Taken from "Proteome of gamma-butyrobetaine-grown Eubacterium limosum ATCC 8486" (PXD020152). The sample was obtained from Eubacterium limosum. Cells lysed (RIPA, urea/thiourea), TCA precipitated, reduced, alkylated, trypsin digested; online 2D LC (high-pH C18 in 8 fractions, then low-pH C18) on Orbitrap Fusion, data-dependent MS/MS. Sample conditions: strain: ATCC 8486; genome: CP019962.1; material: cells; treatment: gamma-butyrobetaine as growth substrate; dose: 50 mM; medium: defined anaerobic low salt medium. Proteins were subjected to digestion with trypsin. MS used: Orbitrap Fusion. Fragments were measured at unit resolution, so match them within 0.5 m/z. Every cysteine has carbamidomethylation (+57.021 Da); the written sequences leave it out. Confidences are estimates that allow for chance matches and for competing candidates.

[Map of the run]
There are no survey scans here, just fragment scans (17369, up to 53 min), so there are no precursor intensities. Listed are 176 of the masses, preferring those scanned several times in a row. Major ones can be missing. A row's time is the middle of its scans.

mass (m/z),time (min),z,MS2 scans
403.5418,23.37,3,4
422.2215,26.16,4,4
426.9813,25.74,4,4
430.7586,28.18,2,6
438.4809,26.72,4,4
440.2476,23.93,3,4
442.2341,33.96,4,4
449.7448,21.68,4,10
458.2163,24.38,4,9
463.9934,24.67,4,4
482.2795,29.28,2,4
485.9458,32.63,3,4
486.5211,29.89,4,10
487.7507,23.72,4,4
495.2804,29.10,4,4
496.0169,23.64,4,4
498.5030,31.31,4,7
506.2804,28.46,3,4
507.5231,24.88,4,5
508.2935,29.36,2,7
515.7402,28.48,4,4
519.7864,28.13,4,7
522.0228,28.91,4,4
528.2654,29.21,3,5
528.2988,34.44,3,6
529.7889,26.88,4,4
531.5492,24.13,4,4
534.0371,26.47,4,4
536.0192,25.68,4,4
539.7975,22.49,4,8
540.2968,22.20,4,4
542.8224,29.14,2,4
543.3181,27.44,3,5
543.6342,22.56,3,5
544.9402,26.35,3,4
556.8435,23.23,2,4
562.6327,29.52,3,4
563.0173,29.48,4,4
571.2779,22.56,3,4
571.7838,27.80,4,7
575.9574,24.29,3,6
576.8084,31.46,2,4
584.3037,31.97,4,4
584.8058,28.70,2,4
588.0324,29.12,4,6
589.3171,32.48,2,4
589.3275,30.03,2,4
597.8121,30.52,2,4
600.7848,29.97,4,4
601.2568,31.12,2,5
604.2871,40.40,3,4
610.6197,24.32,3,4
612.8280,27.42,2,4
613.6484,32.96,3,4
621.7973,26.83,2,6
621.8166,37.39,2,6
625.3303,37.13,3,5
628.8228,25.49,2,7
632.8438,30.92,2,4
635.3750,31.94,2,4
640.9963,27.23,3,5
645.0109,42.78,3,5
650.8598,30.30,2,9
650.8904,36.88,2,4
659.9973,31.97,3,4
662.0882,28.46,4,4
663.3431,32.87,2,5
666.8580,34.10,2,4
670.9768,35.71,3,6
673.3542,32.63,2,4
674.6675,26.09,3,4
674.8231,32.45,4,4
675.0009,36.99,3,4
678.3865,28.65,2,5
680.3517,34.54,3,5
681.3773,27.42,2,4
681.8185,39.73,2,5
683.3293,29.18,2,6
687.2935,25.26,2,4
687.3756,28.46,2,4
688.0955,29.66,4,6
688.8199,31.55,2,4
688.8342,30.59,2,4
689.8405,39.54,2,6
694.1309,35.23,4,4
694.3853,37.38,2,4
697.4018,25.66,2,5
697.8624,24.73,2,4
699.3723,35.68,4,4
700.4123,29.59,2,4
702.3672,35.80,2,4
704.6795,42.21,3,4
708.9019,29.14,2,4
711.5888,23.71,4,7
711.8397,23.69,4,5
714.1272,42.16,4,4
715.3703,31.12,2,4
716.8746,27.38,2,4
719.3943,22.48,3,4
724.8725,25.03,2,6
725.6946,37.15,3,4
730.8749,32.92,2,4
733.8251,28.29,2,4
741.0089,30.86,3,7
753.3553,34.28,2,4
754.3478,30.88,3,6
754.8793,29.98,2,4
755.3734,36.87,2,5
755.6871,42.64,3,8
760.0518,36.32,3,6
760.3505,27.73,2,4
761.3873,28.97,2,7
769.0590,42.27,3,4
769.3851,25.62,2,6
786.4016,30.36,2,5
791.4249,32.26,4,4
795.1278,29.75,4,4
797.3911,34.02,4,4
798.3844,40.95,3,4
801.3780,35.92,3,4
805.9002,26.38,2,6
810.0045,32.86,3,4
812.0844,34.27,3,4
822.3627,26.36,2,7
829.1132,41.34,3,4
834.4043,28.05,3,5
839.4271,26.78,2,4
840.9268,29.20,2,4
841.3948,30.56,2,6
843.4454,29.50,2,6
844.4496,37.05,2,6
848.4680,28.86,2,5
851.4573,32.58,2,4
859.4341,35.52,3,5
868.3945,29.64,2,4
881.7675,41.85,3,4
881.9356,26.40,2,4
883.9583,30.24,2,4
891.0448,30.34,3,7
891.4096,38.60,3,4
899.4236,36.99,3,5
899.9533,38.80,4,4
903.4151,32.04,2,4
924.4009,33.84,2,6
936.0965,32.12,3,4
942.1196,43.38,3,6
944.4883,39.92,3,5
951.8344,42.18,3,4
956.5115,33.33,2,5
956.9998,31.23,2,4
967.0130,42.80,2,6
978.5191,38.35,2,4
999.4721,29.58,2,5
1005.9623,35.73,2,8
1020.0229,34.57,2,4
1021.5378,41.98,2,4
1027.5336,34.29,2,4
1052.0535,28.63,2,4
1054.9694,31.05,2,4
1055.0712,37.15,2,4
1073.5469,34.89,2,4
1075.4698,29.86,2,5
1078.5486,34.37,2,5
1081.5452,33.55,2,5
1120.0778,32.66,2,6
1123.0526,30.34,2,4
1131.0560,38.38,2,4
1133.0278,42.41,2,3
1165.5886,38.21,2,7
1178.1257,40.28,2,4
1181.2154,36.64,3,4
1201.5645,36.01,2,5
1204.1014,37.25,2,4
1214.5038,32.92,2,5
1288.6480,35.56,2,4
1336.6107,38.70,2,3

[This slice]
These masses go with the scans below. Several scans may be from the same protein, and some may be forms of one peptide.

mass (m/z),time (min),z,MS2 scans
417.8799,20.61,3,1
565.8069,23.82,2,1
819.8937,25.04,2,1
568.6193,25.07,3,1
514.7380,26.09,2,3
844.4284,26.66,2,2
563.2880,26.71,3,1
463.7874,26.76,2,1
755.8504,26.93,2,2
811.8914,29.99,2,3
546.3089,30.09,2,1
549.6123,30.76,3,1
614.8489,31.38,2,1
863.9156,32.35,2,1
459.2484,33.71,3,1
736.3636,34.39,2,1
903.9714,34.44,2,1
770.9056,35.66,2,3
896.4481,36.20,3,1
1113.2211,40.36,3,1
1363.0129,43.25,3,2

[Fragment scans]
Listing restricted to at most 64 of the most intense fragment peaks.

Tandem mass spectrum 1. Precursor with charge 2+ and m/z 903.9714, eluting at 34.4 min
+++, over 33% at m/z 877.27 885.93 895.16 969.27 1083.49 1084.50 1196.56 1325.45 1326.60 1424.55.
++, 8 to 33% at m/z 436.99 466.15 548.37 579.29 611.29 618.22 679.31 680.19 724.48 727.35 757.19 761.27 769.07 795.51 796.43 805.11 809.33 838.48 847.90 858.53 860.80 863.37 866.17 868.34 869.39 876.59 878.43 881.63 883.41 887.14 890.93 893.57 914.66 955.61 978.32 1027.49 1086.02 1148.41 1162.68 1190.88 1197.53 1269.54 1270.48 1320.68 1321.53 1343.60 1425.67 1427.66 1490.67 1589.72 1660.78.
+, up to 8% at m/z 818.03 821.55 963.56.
Top candidate: IGVLVEINCETDFVAK
Estimated probability: 0.99
From: Elongation factor Ts (tsf, A0AAC9QXP3)
Matched peaks:
* 579.29 = y5
* 611.29 = b6
* 724.48 = b7
* 809.33 = y7
* 821.55 = b8-NH3
* 838.48 = b8
* 895.16 = p-H2O(2+)
* 969.27 = y8
* 1083.49 = y9
* 1084.50 = y9 13C
* 1196.56 = y10
* 1197.53 = y10 13C
* 1325.45 = y11
* 1326.60 = y11 13C
* 1343.60 = b12
* 1424.55 = y12
* 1425.67 = y12 13C
* 1490.67 = b13
* 1589.72 = b14
* 1660.78 = b15

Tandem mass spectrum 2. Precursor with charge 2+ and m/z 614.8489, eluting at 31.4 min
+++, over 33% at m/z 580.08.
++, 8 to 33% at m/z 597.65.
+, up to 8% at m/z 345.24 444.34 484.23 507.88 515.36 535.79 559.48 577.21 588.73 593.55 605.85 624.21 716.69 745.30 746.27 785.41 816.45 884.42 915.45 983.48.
Top candidate: DVVGITEAVVAR
Estimated probability: 0.90
From: F420-0--gamma-glutamyl ligase (B2M23_04005, A0AAC9QS91)
Matched peaks:
* 345.24 = y3
* 444.34 = y4
* 484.23 = b5
* 507.88 = y10(2+)
* 515.36 = y5
* 605.85 = p-H2O(2+)
* 745.30 = y7
* 746.27 = y7 13C
* 785.41 = b8
* 884.42 = b9
* 915.45 = y9
* 983.48 = b10

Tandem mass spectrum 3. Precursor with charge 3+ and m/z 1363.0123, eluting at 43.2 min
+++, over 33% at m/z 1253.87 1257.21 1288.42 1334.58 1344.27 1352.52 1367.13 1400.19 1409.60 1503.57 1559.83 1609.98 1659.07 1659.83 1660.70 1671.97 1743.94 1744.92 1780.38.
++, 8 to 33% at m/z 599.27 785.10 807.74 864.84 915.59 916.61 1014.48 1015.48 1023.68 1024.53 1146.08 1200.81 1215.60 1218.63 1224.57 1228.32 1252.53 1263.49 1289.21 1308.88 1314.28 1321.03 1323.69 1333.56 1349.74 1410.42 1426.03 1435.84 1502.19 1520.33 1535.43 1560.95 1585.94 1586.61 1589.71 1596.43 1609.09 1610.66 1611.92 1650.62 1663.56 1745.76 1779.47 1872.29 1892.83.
Top candidate: EGDDLAGIVVDSVLEASQNEGFDLNDRDVVGITEAVVAR
Estimated probability: 0.90
From: F420-0--gamma-glutamyl ligase (B2M23_04005, A0AAC9QS91)
Matched peaks:
* 807.74 = y15(2+)
* 915.59 = y9
* 1014.48 = y10
* 1015.48 = y10 13C
* 1023.68 = y19(2+)
* 1224.57 = y35(3+)
* 1252.53 = y23(2+) or b13-H2O
* 1288.42 = y24(2+)
* 1352.52 = y25(2+) or b26(2+)
* 1409.60 = y26(2+)
* 1502.19 = y28(2+)
* 1559.83 = y29(2+)
* 1586.61 = b30(2+)
* 1659.07 = y31(2+)
* 1671.97 = b32(2+)
* 1743.94 = y33(2+)
* 1779.47 = y34(2+)
* 1872.29 = b36(2+)

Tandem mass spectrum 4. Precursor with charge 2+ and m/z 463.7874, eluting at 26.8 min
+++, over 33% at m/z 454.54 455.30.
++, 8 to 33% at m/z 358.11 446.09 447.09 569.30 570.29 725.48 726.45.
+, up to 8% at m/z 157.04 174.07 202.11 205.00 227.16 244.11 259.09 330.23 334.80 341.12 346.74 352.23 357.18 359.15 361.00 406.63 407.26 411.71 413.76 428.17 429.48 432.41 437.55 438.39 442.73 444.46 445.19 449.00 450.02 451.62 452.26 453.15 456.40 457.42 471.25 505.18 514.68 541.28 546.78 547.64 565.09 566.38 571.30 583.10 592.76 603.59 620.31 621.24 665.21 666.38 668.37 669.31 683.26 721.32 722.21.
Top candidate: NSGVIVLPK
Estimated probability: 0.99
From: Amino acid-binding protein (B2M23_18580, A0A0U3FR85)
Matched peaks:
* 174.07 = a2
* 202.11 = b2
* 244.11 = y2
* 259.09 = b3
* 341.12 = b4-NH3
* 357.18 = y3
* 358.11 = b4
* 359.15 = b4 13C
* 453.15 = b5-H2O
* 454.54 = p-H2O(2+)
* 569.30 = y5
* 570.29 = b6
* 571.30 = b6 13C
* 666.38 = b7-NH3
* 668.37 = y6
* 669.31 = y6 13C
* 725.48 = y7
* 726.45 = y7 13C

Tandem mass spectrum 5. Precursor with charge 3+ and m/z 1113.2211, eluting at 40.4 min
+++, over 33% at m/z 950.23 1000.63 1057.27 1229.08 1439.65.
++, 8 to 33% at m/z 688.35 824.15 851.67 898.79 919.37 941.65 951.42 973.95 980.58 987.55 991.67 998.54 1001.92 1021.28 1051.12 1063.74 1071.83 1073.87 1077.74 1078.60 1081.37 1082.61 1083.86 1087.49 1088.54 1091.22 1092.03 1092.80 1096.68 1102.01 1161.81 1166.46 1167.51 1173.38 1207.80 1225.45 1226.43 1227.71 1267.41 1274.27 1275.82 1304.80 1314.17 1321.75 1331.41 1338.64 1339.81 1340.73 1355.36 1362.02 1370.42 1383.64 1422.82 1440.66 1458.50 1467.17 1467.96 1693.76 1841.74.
Top candidate: AAGAQTVLGLDDLLTGPVDGSGYN(deam)AEYGLLGSNK
Estimated probability: 0.85
Runners-up: anything else, 0.15
From: F420-0--gamma-glutamyl ligase (B2M23_04005, A0AAC9QS91)
Matched peaks:
* 688.35 = y7
* 950.23 = y19(2+)
* 1000.63 = y20(2+)
* 1057.27 = y21(2+)
* 1166.46 = y11
* 1167.51 = y11 13C
* 1225.45 = b13
* 1226.43 = b13 13C
* 1338.64 = b14
* 1339.81 = b14 13C
* 1370.42 = y27(2+)
* 1439.65 = b15
* 1440.66 = b15 13C
* 1467.17 = b30(2+)
* 1841.74 = y18

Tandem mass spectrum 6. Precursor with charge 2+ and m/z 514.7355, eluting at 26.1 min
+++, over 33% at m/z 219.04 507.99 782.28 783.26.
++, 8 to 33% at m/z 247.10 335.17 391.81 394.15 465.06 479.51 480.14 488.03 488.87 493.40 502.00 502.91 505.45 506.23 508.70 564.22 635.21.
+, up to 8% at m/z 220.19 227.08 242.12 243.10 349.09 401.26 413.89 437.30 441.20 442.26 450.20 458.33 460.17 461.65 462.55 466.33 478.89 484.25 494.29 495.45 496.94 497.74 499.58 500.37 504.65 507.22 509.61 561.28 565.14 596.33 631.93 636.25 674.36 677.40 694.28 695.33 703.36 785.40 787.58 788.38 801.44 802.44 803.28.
Top candidate: FVFANDCR
Estimated probability: 0.99
From: F420-0--gamma-glutamyl ligase (B2M23_04005, A0AAC9QS91)
Matched peaks:
* 219.04 = a2
* 247.10 = b2
* 335.17 = y2
* 391.81 = y6(2+)
* 394.15 = b3
* 450.20 = y3
* 561.28 = b5-H2O
* 564.22 = y4
* 565.14 = y4 13C
* 635.21 = y5
* 636.25 = y5 13C
* 694.28 = b6
* 695.33 = b6 13C
* 782.28 = y6
* 783.26 = y6 13C

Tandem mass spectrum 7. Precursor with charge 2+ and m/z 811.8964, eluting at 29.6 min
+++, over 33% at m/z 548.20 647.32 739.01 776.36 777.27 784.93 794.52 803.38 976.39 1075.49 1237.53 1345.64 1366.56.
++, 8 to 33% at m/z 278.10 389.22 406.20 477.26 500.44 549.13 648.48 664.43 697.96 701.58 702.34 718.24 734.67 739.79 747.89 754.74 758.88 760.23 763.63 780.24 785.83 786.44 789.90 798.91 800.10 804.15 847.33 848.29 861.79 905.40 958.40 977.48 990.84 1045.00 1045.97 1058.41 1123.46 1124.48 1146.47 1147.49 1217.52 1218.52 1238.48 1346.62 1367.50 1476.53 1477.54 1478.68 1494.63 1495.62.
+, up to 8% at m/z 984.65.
Top candidate: KQENFAEEVAAQMK
Estimated probability: 0.99
From: Elongation factor Ts (tsf, A0AAC9QXP3)
Matched peaks:
* 278.10 = y2
* 406.20 = y3
* 477.26 = y4
* 548.20 = y5
* 549.13 = y5 13C
* 647.32 = y6
* 648.48 = y6 13C
* 718.24 = b6
* 739.01 = b13(2+) or y13-H2O(2+)
* 747.89 = y13(2+)
* 776.36 = y7
* 803.38 = p-H2O(2+)
* 847.33 = b7
* 905.40 = y8
* 958.40 = b8-H2O or y9-H2O
* 976.39 = y9
* 977.48 = y9 13C
* 1058.41 = b9-NH3
* 1075.49 = b9
* 1123.46 = y10
* 1124.48 = y10 13C
* 1146.47 = b10
* 1147.49 = b10 13C
* 1217.52 = b11
* 1218.52 = b11 13C
* 1237.53 = y11
* 1238.48 = y11 13C
* 1345.64 = b12
* 1346.62 = b12 13C
* 1366.56 = y12
* 1367.50 = y12 13C
* 1476.53 = b13
* 1494.63 = y13
* 1495.62 = y13 13C

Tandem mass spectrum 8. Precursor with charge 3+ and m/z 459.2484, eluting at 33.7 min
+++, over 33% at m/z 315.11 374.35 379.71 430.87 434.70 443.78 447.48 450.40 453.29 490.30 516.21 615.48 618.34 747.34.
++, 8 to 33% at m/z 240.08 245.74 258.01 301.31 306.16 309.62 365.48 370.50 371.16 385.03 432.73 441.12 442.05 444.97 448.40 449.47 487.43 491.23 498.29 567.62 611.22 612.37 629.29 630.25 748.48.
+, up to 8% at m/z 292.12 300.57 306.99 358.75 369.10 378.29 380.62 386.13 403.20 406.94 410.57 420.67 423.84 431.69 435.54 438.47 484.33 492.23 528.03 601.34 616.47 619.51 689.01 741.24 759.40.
Top candidate: EICLLEQPFVK
Estimated probability: 0.99
From: Elongation factor Ts (tsf, A0AAC9QXP3)
Matched peaks:
* 245.74 = y4(2+)
* 306.16 = b5-H2O(2+)
* 309.62 = y5(2+)
* 315.11 = b5(2+)
* 374.35 = y6(2+)
* 379.71 = b6(2+)
* 385.03 = b3-H2O
* 386.13 = b3-H2O 13C
* 403.20 = b3
* 430.87 = y7(2+)
* 434.70 = b7-H2O(2+)
* 443.78 = b7(2+)
* 453.29 = p-H2O(3+)
* 487.43 = y8(2+)
* 490.30 = y4
* 491.23 = y4 13C
* 516.21 = b4
* 567.62 = y9(2+)
* 615.48 = b10(2+)
* 618.34 = y5
* 619.51 = y5 13C
* 629.29 = b5
* 630.25 = b5 13C
* 747.34 = y6
* 748.48 = y6 13C

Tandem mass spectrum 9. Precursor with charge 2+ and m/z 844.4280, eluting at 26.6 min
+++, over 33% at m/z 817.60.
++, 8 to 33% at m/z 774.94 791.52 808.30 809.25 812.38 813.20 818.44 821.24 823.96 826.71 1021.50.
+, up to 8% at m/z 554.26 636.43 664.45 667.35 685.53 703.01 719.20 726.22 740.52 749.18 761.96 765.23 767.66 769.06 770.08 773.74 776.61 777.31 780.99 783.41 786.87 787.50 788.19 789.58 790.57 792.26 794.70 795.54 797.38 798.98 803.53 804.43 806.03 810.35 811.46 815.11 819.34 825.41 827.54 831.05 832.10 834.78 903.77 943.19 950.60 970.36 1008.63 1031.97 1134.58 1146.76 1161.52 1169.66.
Top candidate: DVAMHIAAANPTYVSK
Estimated probability: 0.90
From: Elongation factor Ts (tsf, A0AAC9QXP3)
Matched peaks:
* 554.26 = b5
* 667.35 = b6
* 808.30 = y7
* 1021.50 = y10
* 1134.58 = y11

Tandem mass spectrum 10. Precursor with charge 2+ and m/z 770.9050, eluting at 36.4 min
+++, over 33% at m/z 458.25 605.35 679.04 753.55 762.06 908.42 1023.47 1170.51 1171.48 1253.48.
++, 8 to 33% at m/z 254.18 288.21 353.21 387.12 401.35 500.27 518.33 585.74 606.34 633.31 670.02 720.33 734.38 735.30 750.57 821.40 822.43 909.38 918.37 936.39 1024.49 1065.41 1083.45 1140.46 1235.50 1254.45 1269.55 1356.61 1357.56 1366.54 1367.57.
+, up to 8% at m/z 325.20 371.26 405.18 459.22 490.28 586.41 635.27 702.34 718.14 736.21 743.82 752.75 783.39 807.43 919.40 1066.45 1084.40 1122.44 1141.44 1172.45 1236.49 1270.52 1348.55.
Top candidate: AISVFDSSEFGILR
Estimated probability: 0.99
From: Amino acid-binding protein (B2M23_18580, A0A0U3FR85)
Matched peaks:
* 254.18 = b3-H2O
* 288.21 = y2
* 353.21 = b4-H2O
* 371.26 = b4
* 401.35 = y3
* 458.25 = y4
* 459.22 = y4 13C
* 490.28 = a5
* 500.27 = b5-H2O
* 518.33 = b5
* 585.74 = y10(2+)
* 605.35 = y5
* 606.34 = y5 13C
* 633.31 = b6
* 635.27 = y11(2+)
* 670.02 = y12-H2O(2+)
* 679.04 = y12(2+)
* 702.34 = b7-H2O
* 720.33 = b7
* 734.38 = y6
* 735.30 = y6 13C
* 762.06 = p-H2O(2+)
* 807.43 = b8
* 821.40 = y7
* 822.43 = y7 13C
* 908.42 = y8
* 909.38 = y8 13C
* 918.37 = b9-H2O
* 936.39 = b9
* 1023.47 = y9
* 1024.49 = y9 13C
* 1065.41 = b10-H2O
* 1083.45 = b10
* 1084.40 = b10 13C
* 1122.44 = b11-H2O
* 1140.46 = b11
* 1141.44 = b11 13C
* 1170.51 = y10
* 1171.48 = y10 13C
* 1235.50 = b12-H2O
* 1236.49 = b12-H2O 13C
* 1253.48 = b12
* 1254.45 = b12 13C
* 1269.55 = y11
* 1270.52 = y11 13C
* 1348.55 = b13-H2O
* 1356.61 = y12
* 1357.56 = y12 13C
* 1366.54 = b13
* 1367.57 = b13 13C

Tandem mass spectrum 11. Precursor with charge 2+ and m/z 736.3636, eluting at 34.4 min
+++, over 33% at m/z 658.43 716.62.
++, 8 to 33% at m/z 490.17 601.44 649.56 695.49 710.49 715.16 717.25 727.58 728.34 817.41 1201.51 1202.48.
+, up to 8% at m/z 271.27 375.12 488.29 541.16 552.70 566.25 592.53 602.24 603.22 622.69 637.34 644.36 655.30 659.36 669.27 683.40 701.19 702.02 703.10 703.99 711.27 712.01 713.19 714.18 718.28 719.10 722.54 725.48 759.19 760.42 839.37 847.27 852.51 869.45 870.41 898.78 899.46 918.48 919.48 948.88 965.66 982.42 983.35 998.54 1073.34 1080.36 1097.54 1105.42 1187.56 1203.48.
Top candidate: GVNPWTDVLDEAR
Estimated probability: 0.99
From: F420-0--gamma-glutamyl ligase (B2M23_04005, A0AAC9QS91)
Matched peaks:
* 375.12 = y3
* 490.17 = y4
* 552.70 = y9(2+)
* 601.44 = y10(2+)
* 603.22 = y5
* 637.34 = b6-H2O
* 655.30 = b6
* 658.43 = y11(2+)
* 727.58 = p-H2O(2+)
* 817.41 = y7
* 869.45 = b8
* 918.48 = y8
* 919.48 = y8 13C
* 982.42 = b9
* 983.35 = b9 13C
* 1080.36 = b10-NH3
* 1097.54 = b10
* 1201.51 = y10
* 1202.48 = y10 13C

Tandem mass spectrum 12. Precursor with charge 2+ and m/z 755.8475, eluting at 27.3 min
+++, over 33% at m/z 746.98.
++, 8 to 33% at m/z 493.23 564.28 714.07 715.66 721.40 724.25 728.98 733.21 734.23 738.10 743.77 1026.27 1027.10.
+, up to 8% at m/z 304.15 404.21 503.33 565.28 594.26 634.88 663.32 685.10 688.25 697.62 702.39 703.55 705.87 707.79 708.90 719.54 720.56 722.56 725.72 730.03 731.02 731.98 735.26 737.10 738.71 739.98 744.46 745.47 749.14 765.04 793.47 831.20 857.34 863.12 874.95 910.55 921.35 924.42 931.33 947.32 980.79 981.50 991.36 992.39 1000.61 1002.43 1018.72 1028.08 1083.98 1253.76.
Top candidate: QENFAEEVAAQM(ox)K
Estimated probability: 0.99
From: Elongation factor Ts (tsf, A0AAC9QXP3)
Matched peaks:
* 404.21 = y3-H2O
* 493.23 = y4
* 564.28 = y5
* 565.28 = y5 13C
* 663.32 = y6
* 702.39 = b6-NH3
* 746.98 = p-H2O(2+)
* 831.20 = b7-NH3
* 921.35 = y8
* 947.32 = b8
* 992.39 = y9

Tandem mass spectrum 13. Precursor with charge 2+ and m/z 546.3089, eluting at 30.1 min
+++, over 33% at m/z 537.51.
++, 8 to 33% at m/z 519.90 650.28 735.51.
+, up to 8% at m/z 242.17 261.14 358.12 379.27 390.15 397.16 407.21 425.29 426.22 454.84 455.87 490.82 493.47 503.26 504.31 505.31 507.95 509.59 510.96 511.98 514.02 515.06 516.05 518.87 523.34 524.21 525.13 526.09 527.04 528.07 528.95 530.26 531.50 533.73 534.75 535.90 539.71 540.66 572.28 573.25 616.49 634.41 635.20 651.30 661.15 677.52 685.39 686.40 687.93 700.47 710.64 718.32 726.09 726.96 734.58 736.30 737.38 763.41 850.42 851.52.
Top candidate: QLSIFIENK
Estimated probability: 0.99
From: Amino acid-binding protein (B2M23_18580, A0A0U3FR85)
Matched peaks:
* 390.15 = y3
* 425.29 = b4-NH3
* 426.22 = b4-NH3 13C
* 503.26 = y4
* 537.51 = p-H2O(2+)
* 572.28 = b5-NH3
* 573.25 = b5-NH3 13C
* 650.28 = y5
* 651.30 = y5 13C
* 685.39 = b6-NH3
* 686.40 = b6-NH3 13C
* 763.41 = y6
* 850.42 = y7
* 851.52 = y7 13C

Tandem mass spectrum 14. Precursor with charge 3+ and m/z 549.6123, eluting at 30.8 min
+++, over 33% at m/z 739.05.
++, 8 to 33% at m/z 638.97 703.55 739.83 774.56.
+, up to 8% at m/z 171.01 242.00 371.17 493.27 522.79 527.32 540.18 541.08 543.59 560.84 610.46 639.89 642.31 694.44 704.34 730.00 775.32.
Top candidate: VAAEGVVESYIHMGGK
Estimated probability: 0.90
From: Elongation factor Ts (tsf, A0AAC9QXP3)
Matched peaks:
* 171.01 = b2
* 493.27 = y14(3+)
* 543.59 = p-H2O(3+)
* 638.97 = y12(2+)
* 703.55 = y13(2+)
* 739.05 = y14(2+)
* 774.56 = y15(2+)

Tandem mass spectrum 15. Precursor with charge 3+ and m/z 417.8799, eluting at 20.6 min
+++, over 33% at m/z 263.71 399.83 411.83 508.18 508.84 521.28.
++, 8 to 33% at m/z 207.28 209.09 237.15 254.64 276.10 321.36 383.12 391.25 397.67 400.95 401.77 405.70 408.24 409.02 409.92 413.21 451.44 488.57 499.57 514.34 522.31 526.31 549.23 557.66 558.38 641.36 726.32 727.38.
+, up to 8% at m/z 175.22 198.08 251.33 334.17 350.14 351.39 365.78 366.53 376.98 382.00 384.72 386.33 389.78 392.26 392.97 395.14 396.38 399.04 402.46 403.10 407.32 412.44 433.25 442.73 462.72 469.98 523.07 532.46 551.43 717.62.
Top candidate: HVLTCDIHTR
Estimated probability: 0.99
From: F420-0--gamma-glutamyl ligase (B2M23_04005, A0AAC9QS91)
Matched peaks:
* 175.22 = y1
* 207.28 = y3(2+)
* 237.15 = b2
* 263.71 = y4(2+)
* 276.10 = y2
* 321.36 = y5(2+)
* 350.14 = b3
* 411.83 = p-H2O(3+)
* 413.21 = y3
* 433.25 = b4-H2O
* 508.18 = y8(2+)
* 526.31 = y4
* 557.66 = y9(2+)
* 641.36 = y5
* 726.32 = b6
* 727.38 = b6 13C

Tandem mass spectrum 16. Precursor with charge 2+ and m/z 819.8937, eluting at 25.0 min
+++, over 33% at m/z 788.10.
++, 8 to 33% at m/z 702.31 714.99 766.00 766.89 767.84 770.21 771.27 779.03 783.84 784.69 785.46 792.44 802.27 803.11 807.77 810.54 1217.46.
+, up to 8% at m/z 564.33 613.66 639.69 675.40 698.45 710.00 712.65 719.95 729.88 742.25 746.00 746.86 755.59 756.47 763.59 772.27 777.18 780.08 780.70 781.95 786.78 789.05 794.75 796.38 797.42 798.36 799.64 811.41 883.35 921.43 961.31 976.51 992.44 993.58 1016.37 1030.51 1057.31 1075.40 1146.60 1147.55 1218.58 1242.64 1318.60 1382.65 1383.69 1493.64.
Against scan 7, this peptide measures about 15.99 Da heavier. Recurring here: that scan's b9, b10 and b11. Shifted by that mass: that scan's y5 to 564.33, y7 to 792.44, y8 to 921.43, y9 to 992.44, y12 to 1382.65.
Top candidate: KQENFAEEVAAQM(ox)K
Estimated probability: 0.99
From: Elongation factor Ts (tsf, A0AAC9QXP3)
Matched peaks:
* 564.33 = y5
* 792.44 = y7
* 921.43 = y8
* 976.51 = b8
* 992.44 = y9
* 993.58 = y9 13C
* 1075.40 = b9
* 1146.60 = b10
* 1147.55 = b10 13C
* 1217.46 = b11
* 1218.58 = b11 13C
* 1382.65 = y12
* 1383.69 = y12 13C
* 1493.64 = y13-NH3

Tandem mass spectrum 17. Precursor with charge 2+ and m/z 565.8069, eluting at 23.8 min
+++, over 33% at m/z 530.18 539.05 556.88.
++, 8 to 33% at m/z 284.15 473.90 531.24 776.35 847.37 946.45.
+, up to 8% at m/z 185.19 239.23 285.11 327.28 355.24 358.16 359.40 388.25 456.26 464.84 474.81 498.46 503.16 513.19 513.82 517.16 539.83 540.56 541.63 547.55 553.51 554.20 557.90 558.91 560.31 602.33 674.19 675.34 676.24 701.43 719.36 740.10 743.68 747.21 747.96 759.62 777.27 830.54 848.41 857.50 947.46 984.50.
Top candidate: ALVATDGDIQK
Estimated probability: 0.99
From: Elongation factor Ts (tsf, A0AAC9QXP3)
Matched peaks:
* 185.19 = b2
* 284.15 = b3
* 327.28 = a4
* 355.24 = b4
* 388.25 = y3
* 456.26 = b5
* 464.84 = y9-H2O(2+)
* 473.90 = y9(2+)
* 530.18 = y10(2+)
* 556.88 = p-H2O(2+)
* 560.31 = y5
* 675.34 = y6
* 676.24 = y6 13C
* 776.35 = y7
* 777.27 = y7 13C
* 847.37 = y8
* 848.41 = y8 13C
* 946.45 = y9
* 947.46 = y9 13C
* 984.50 = b10

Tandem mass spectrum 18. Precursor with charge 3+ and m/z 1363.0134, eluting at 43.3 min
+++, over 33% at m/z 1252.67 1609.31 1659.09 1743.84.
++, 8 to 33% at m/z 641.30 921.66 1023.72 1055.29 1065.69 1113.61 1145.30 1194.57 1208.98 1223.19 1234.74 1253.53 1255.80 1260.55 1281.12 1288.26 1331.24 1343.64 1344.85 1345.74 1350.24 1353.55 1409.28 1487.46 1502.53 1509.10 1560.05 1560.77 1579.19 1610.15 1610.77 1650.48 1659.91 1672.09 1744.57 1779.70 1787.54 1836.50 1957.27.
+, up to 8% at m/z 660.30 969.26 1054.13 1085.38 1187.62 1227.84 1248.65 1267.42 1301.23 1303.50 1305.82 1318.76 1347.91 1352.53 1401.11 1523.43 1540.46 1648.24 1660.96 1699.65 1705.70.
Same precursor as scan 3 and at about the same time. Shared peaks include scan 3's y19(2+), y24(2+), y26(2+), y28(2+), y29(2+), y31(2+), y33(2+) and y34(2+).
Top candidate: EGDDLAGIVVDSVLEASQNEGFDLNDRDVVGITEAVVAR
Estimated probability: 0.90
From: F420-0--gamma-glutamyl ligase (B2M23_04005, A0AAC9QS91)
Matched peaks:
* 921.66 = y17(2+)
* 969.26 = b10
* 1023.72 = y19(2+)
* 1113.61 = y11
* 1145.30 = y21(2+)
* 1208.98 = y22(2+)
* 1252.67 = y23(2+)
* 1288.26 = y24(2+)
* 1301.23 = y37(3+)
* 1409.28 = y26(2+)
* 1502.53 = y28(2+)
* 1560.05 = y29(2+)
* 1609.31 = y30(2+)
* 1659.09 = y31(2+)
* 1672.09 = b32(2+)
* 1743.84 = y33(2+)
* 1779.70 = y34(2+)
* 1957.27 = b38(2+)

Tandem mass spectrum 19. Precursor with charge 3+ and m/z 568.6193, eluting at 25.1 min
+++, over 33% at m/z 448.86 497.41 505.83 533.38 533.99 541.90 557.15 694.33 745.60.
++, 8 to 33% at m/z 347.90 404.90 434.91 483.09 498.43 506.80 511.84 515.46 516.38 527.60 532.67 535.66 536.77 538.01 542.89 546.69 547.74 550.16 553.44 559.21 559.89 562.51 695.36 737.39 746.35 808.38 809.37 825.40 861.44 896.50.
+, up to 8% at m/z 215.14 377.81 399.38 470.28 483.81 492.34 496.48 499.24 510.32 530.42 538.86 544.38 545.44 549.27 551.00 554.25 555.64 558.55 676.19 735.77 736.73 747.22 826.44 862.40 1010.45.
Top candidate: DVAM(ox)HIAAANPTYVSK
Estimated probability: 0.99
From: Elongation factor Ts (tsf, A0AAC9QXP3)
Matched peaks:
* 215.14 = b2
* 347.90 = y6(2+)
* 377.81 = b7(2+)
* 448.86 = b9(2+)
* 496.48 = y4
* 505.83 = b10(2+)
* 694.33 = y6
* 695.36 = y6 13C
* 735.77 = b14(2+)
* 745.60 = y14(2+)
* 808.38 = y7
* 809.37 = y7 13C
* 825.40 = b8
* 826.44 = b8 13C
* 896.50 = b9
* 1010.45 = b10

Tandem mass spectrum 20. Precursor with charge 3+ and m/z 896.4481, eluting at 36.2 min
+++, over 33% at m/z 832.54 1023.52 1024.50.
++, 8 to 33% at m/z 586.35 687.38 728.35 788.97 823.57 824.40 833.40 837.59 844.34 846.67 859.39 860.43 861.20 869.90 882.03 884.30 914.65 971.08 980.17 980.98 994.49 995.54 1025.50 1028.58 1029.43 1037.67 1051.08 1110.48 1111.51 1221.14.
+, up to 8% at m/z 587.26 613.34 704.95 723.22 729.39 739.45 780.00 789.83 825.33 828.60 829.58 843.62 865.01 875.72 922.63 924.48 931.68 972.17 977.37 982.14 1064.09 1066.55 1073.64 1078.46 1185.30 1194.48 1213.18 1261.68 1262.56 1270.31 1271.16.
Top candidate: IWELADPVVSPAYTDGLN(deam)GTPNEVK isolated at M+1
Estimated probability: 0.85
Runners-up: anything else, 0.15
From: F420-0--gamma-glutamyl ligase (B2M23_04005, A0AAC9QS91)
Matched peaks:
* 586.35 = y5
* 587.26 = y5 13C
* 613.34 = b5
* 687.38 = y6
* 704.95 = y13(2+)
* 728.35 = b6
* 729.39 = b6 13C
* 788.97 = y15(2+)
* 823.57 = y16-H2O(2+)
* 829.58 = b15(2+)
* 832.54 = y16(2+)
* 859.39 = y8
* 860.43 = y8 13C
* 882.03 = y17(2+)
* 914.65 = b17(2+)
* 924.48 = b8
* 931.68 = y18(2+)
* 971.08 = y19-H2O(2+)
* 980.17 = y19(2+)
* 1023.52 = b9
* 1024.50 = b9 13C
* 1028.58 = y20-H2O(2+)
* 1037.67 = y20(2+)
* 1051.08 = b20(2+)
* 1110.48 = b10
* 1111.51 = b10 13C
* 1221.14 = b23(2+)

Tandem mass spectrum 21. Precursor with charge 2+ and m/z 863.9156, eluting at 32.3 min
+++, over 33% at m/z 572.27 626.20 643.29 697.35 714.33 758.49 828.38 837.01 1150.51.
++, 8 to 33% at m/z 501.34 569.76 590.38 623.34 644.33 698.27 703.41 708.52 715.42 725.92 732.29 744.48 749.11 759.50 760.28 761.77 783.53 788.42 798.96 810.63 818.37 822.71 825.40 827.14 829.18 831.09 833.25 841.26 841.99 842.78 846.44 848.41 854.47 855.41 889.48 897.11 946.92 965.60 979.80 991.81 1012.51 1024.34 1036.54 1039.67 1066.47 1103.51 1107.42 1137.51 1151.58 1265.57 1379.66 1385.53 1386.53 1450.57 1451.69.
Top candidate: YLADNNFADLSGDALK
Estimated probability: 0.99
From: F420-0--gamma-glutamyl ligase (B2M23_04005, A0AAC9QS91)
Matched peaks:
* 572.27 = y6-H2O
* 590.38 = y6
* 703.41 = y7
* 725.92 = y14(2+)
* 818.37 = y8
* 889.48 = y9
* 1024.34 = b9
* 1036.54 = y10
* 1137.51 = b10
* 1150.51 = y11
* 1151.58 = y11 13C
* 1379.66 = y13
* 1450.57 = y14 or b14-NH3

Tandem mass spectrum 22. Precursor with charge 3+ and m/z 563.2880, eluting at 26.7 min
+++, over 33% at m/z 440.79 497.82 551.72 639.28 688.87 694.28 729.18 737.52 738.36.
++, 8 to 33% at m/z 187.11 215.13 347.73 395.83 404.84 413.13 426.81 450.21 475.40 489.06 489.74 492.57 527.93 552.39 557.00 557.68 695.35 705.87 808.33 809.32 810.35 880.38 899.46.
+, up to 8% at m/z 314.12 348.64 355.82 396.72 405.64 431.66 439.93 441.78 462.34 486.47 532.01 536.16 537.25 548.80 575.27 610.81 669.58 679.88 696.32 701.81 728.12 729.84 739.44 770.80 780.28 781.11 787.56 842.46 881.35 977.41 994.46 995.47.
Against scan 19, this peptide measures about 15.99 Da lighter. Shared peaks include that scan's b2, y6, y6(2+) and y7. Shifted by that mass, divided by the ion's charge: scan 19's b9 to 880.38, b9(2+) to 440.79, b10 to 994.46, b10(2+) to 497.82, y14(2+) to 737.52.
Top candidate: DVAMHIAAANPTYVSK
Estimated probability: 0.90
From: Elongation factor Ts (tsf, A0AAC9QXP3)
Matched peaks:
* 187.11 = a2
* 215.13 = b2
* 347.73 = y6(2+)
* 440.79 = b9(2+)
* 497.82 = b10(2+)
* 536.16 = b5-H2O
* 639.28 = a6
* 694.28 = y6
* 695.35 = y6 13C
* 701.81 = y13(2+)
* 737.52 = y14(2+)
* 738.36 = b7
* 739.44 = b7 13C
* 808.33 = y7
* 880.38 = b9
* 881.35 = b9 13C
* 977.41 = b10-NH3
* 994.46 = b10

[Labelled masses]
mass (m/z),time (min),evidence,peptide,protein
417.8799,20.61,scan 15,HVLTCDIHTR,F420-0--gamma-glutamyl ligase (A0AAC9QS91)
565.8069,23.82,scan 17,ALVATDGDIQK,tsf
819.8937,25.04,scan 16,KQENFAEEVAAQM(ox)K,tsf
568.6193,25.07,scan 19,DVAM(ox)HIAAANPTYVSK,tsf
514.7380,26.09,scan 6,FVFANDCR,F420-0--gamma-glutamyl ligase (A0AAC9QS91)
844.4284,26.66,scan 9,DVAMHIAAANPTYVSK,tsf
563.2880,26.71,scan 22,DVAMHIAAANPTYVSK,tsf
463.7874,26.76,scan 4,NSGVIVLPK,Amino acid-binding protein (A0A0U3FR85)
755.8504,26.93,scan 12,QENFAEEVAAQM(ox)K,tsf
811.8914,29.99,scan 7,KQENFAEEVAAQMK,tsf
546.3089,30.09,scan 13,QLSIFIENK,Amino acid-binding protein (A0A0U3FR85)
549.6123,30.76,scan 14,VAAEGVVESYIHMGGK,tsf
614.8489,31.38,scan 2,DVVGITEAVVAR,F420-0--gamma-glutamyl ligase (A0AAC9QS91)
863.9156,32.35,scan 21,YLADNNFADLSGDALK,F420-0--gamma-glutamyl ligase (A0AAC9QS91)
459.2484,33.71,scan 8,EICLLEQPFVK,tsf
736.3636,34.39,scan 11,GVNPWTDVLDEAR,F420-0--gamma-glutamyl ligase (A0AAC9QS91)
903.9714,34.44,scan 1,IGVLVEINCETDFVAK,tsf
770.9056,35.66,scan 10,AISVFDSSEFGILR,Amino acid-binding protein (A0A0U3FR85)
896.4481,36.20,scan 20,IWELADPVVSPAYTDGLN(deam)GTPNEVK isolated at M+1,F420-0--gamma-glutamyl ligase (A0AAC9QS91)
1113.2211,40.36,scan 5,AAGAQTVLGLDDLLTGPVDGSGYN(deam)AEYGLLGSNK,F420-0--gamma-glutamyl ligase (A0AAC9QS91)
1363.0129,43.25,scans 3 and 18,EGDDLAGIVVDSVLEASQNEGFDLNDRDVVGITEAVVAR,F420-0--gamma-glutamyl ligase (A0AAC9QS91)

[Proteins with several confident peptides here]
- Scans 1, 7, 8, 9, 12, 14, 16, 17, 19 and 22: 7 peptides of Elongation factor Ts (tsf, A0AAC9QXP3). These scans cover residues 23-33, 53-84, 94-109, 152-162 and 200-213 of its 213 residues.
- Scans 2, 3, 5, 6, 11, 15, 18, 20 and 21: 8 peptides of F420-0--gamma-glutamyl ligase (B2M23_04005, A0AAC9QS91). These scans cover residues 19-57, 132-144, 178-185, 193-202, 211-244, 293-317 and 320-335 of its 397 residues.
- Scans 4, 10 and 13: 3 peptides of Amino acid-binding protein (B2M23_18580, A0A0U3FR85). These scans cover residues 5-13, 33-46 and 130-138 of its 145 residues.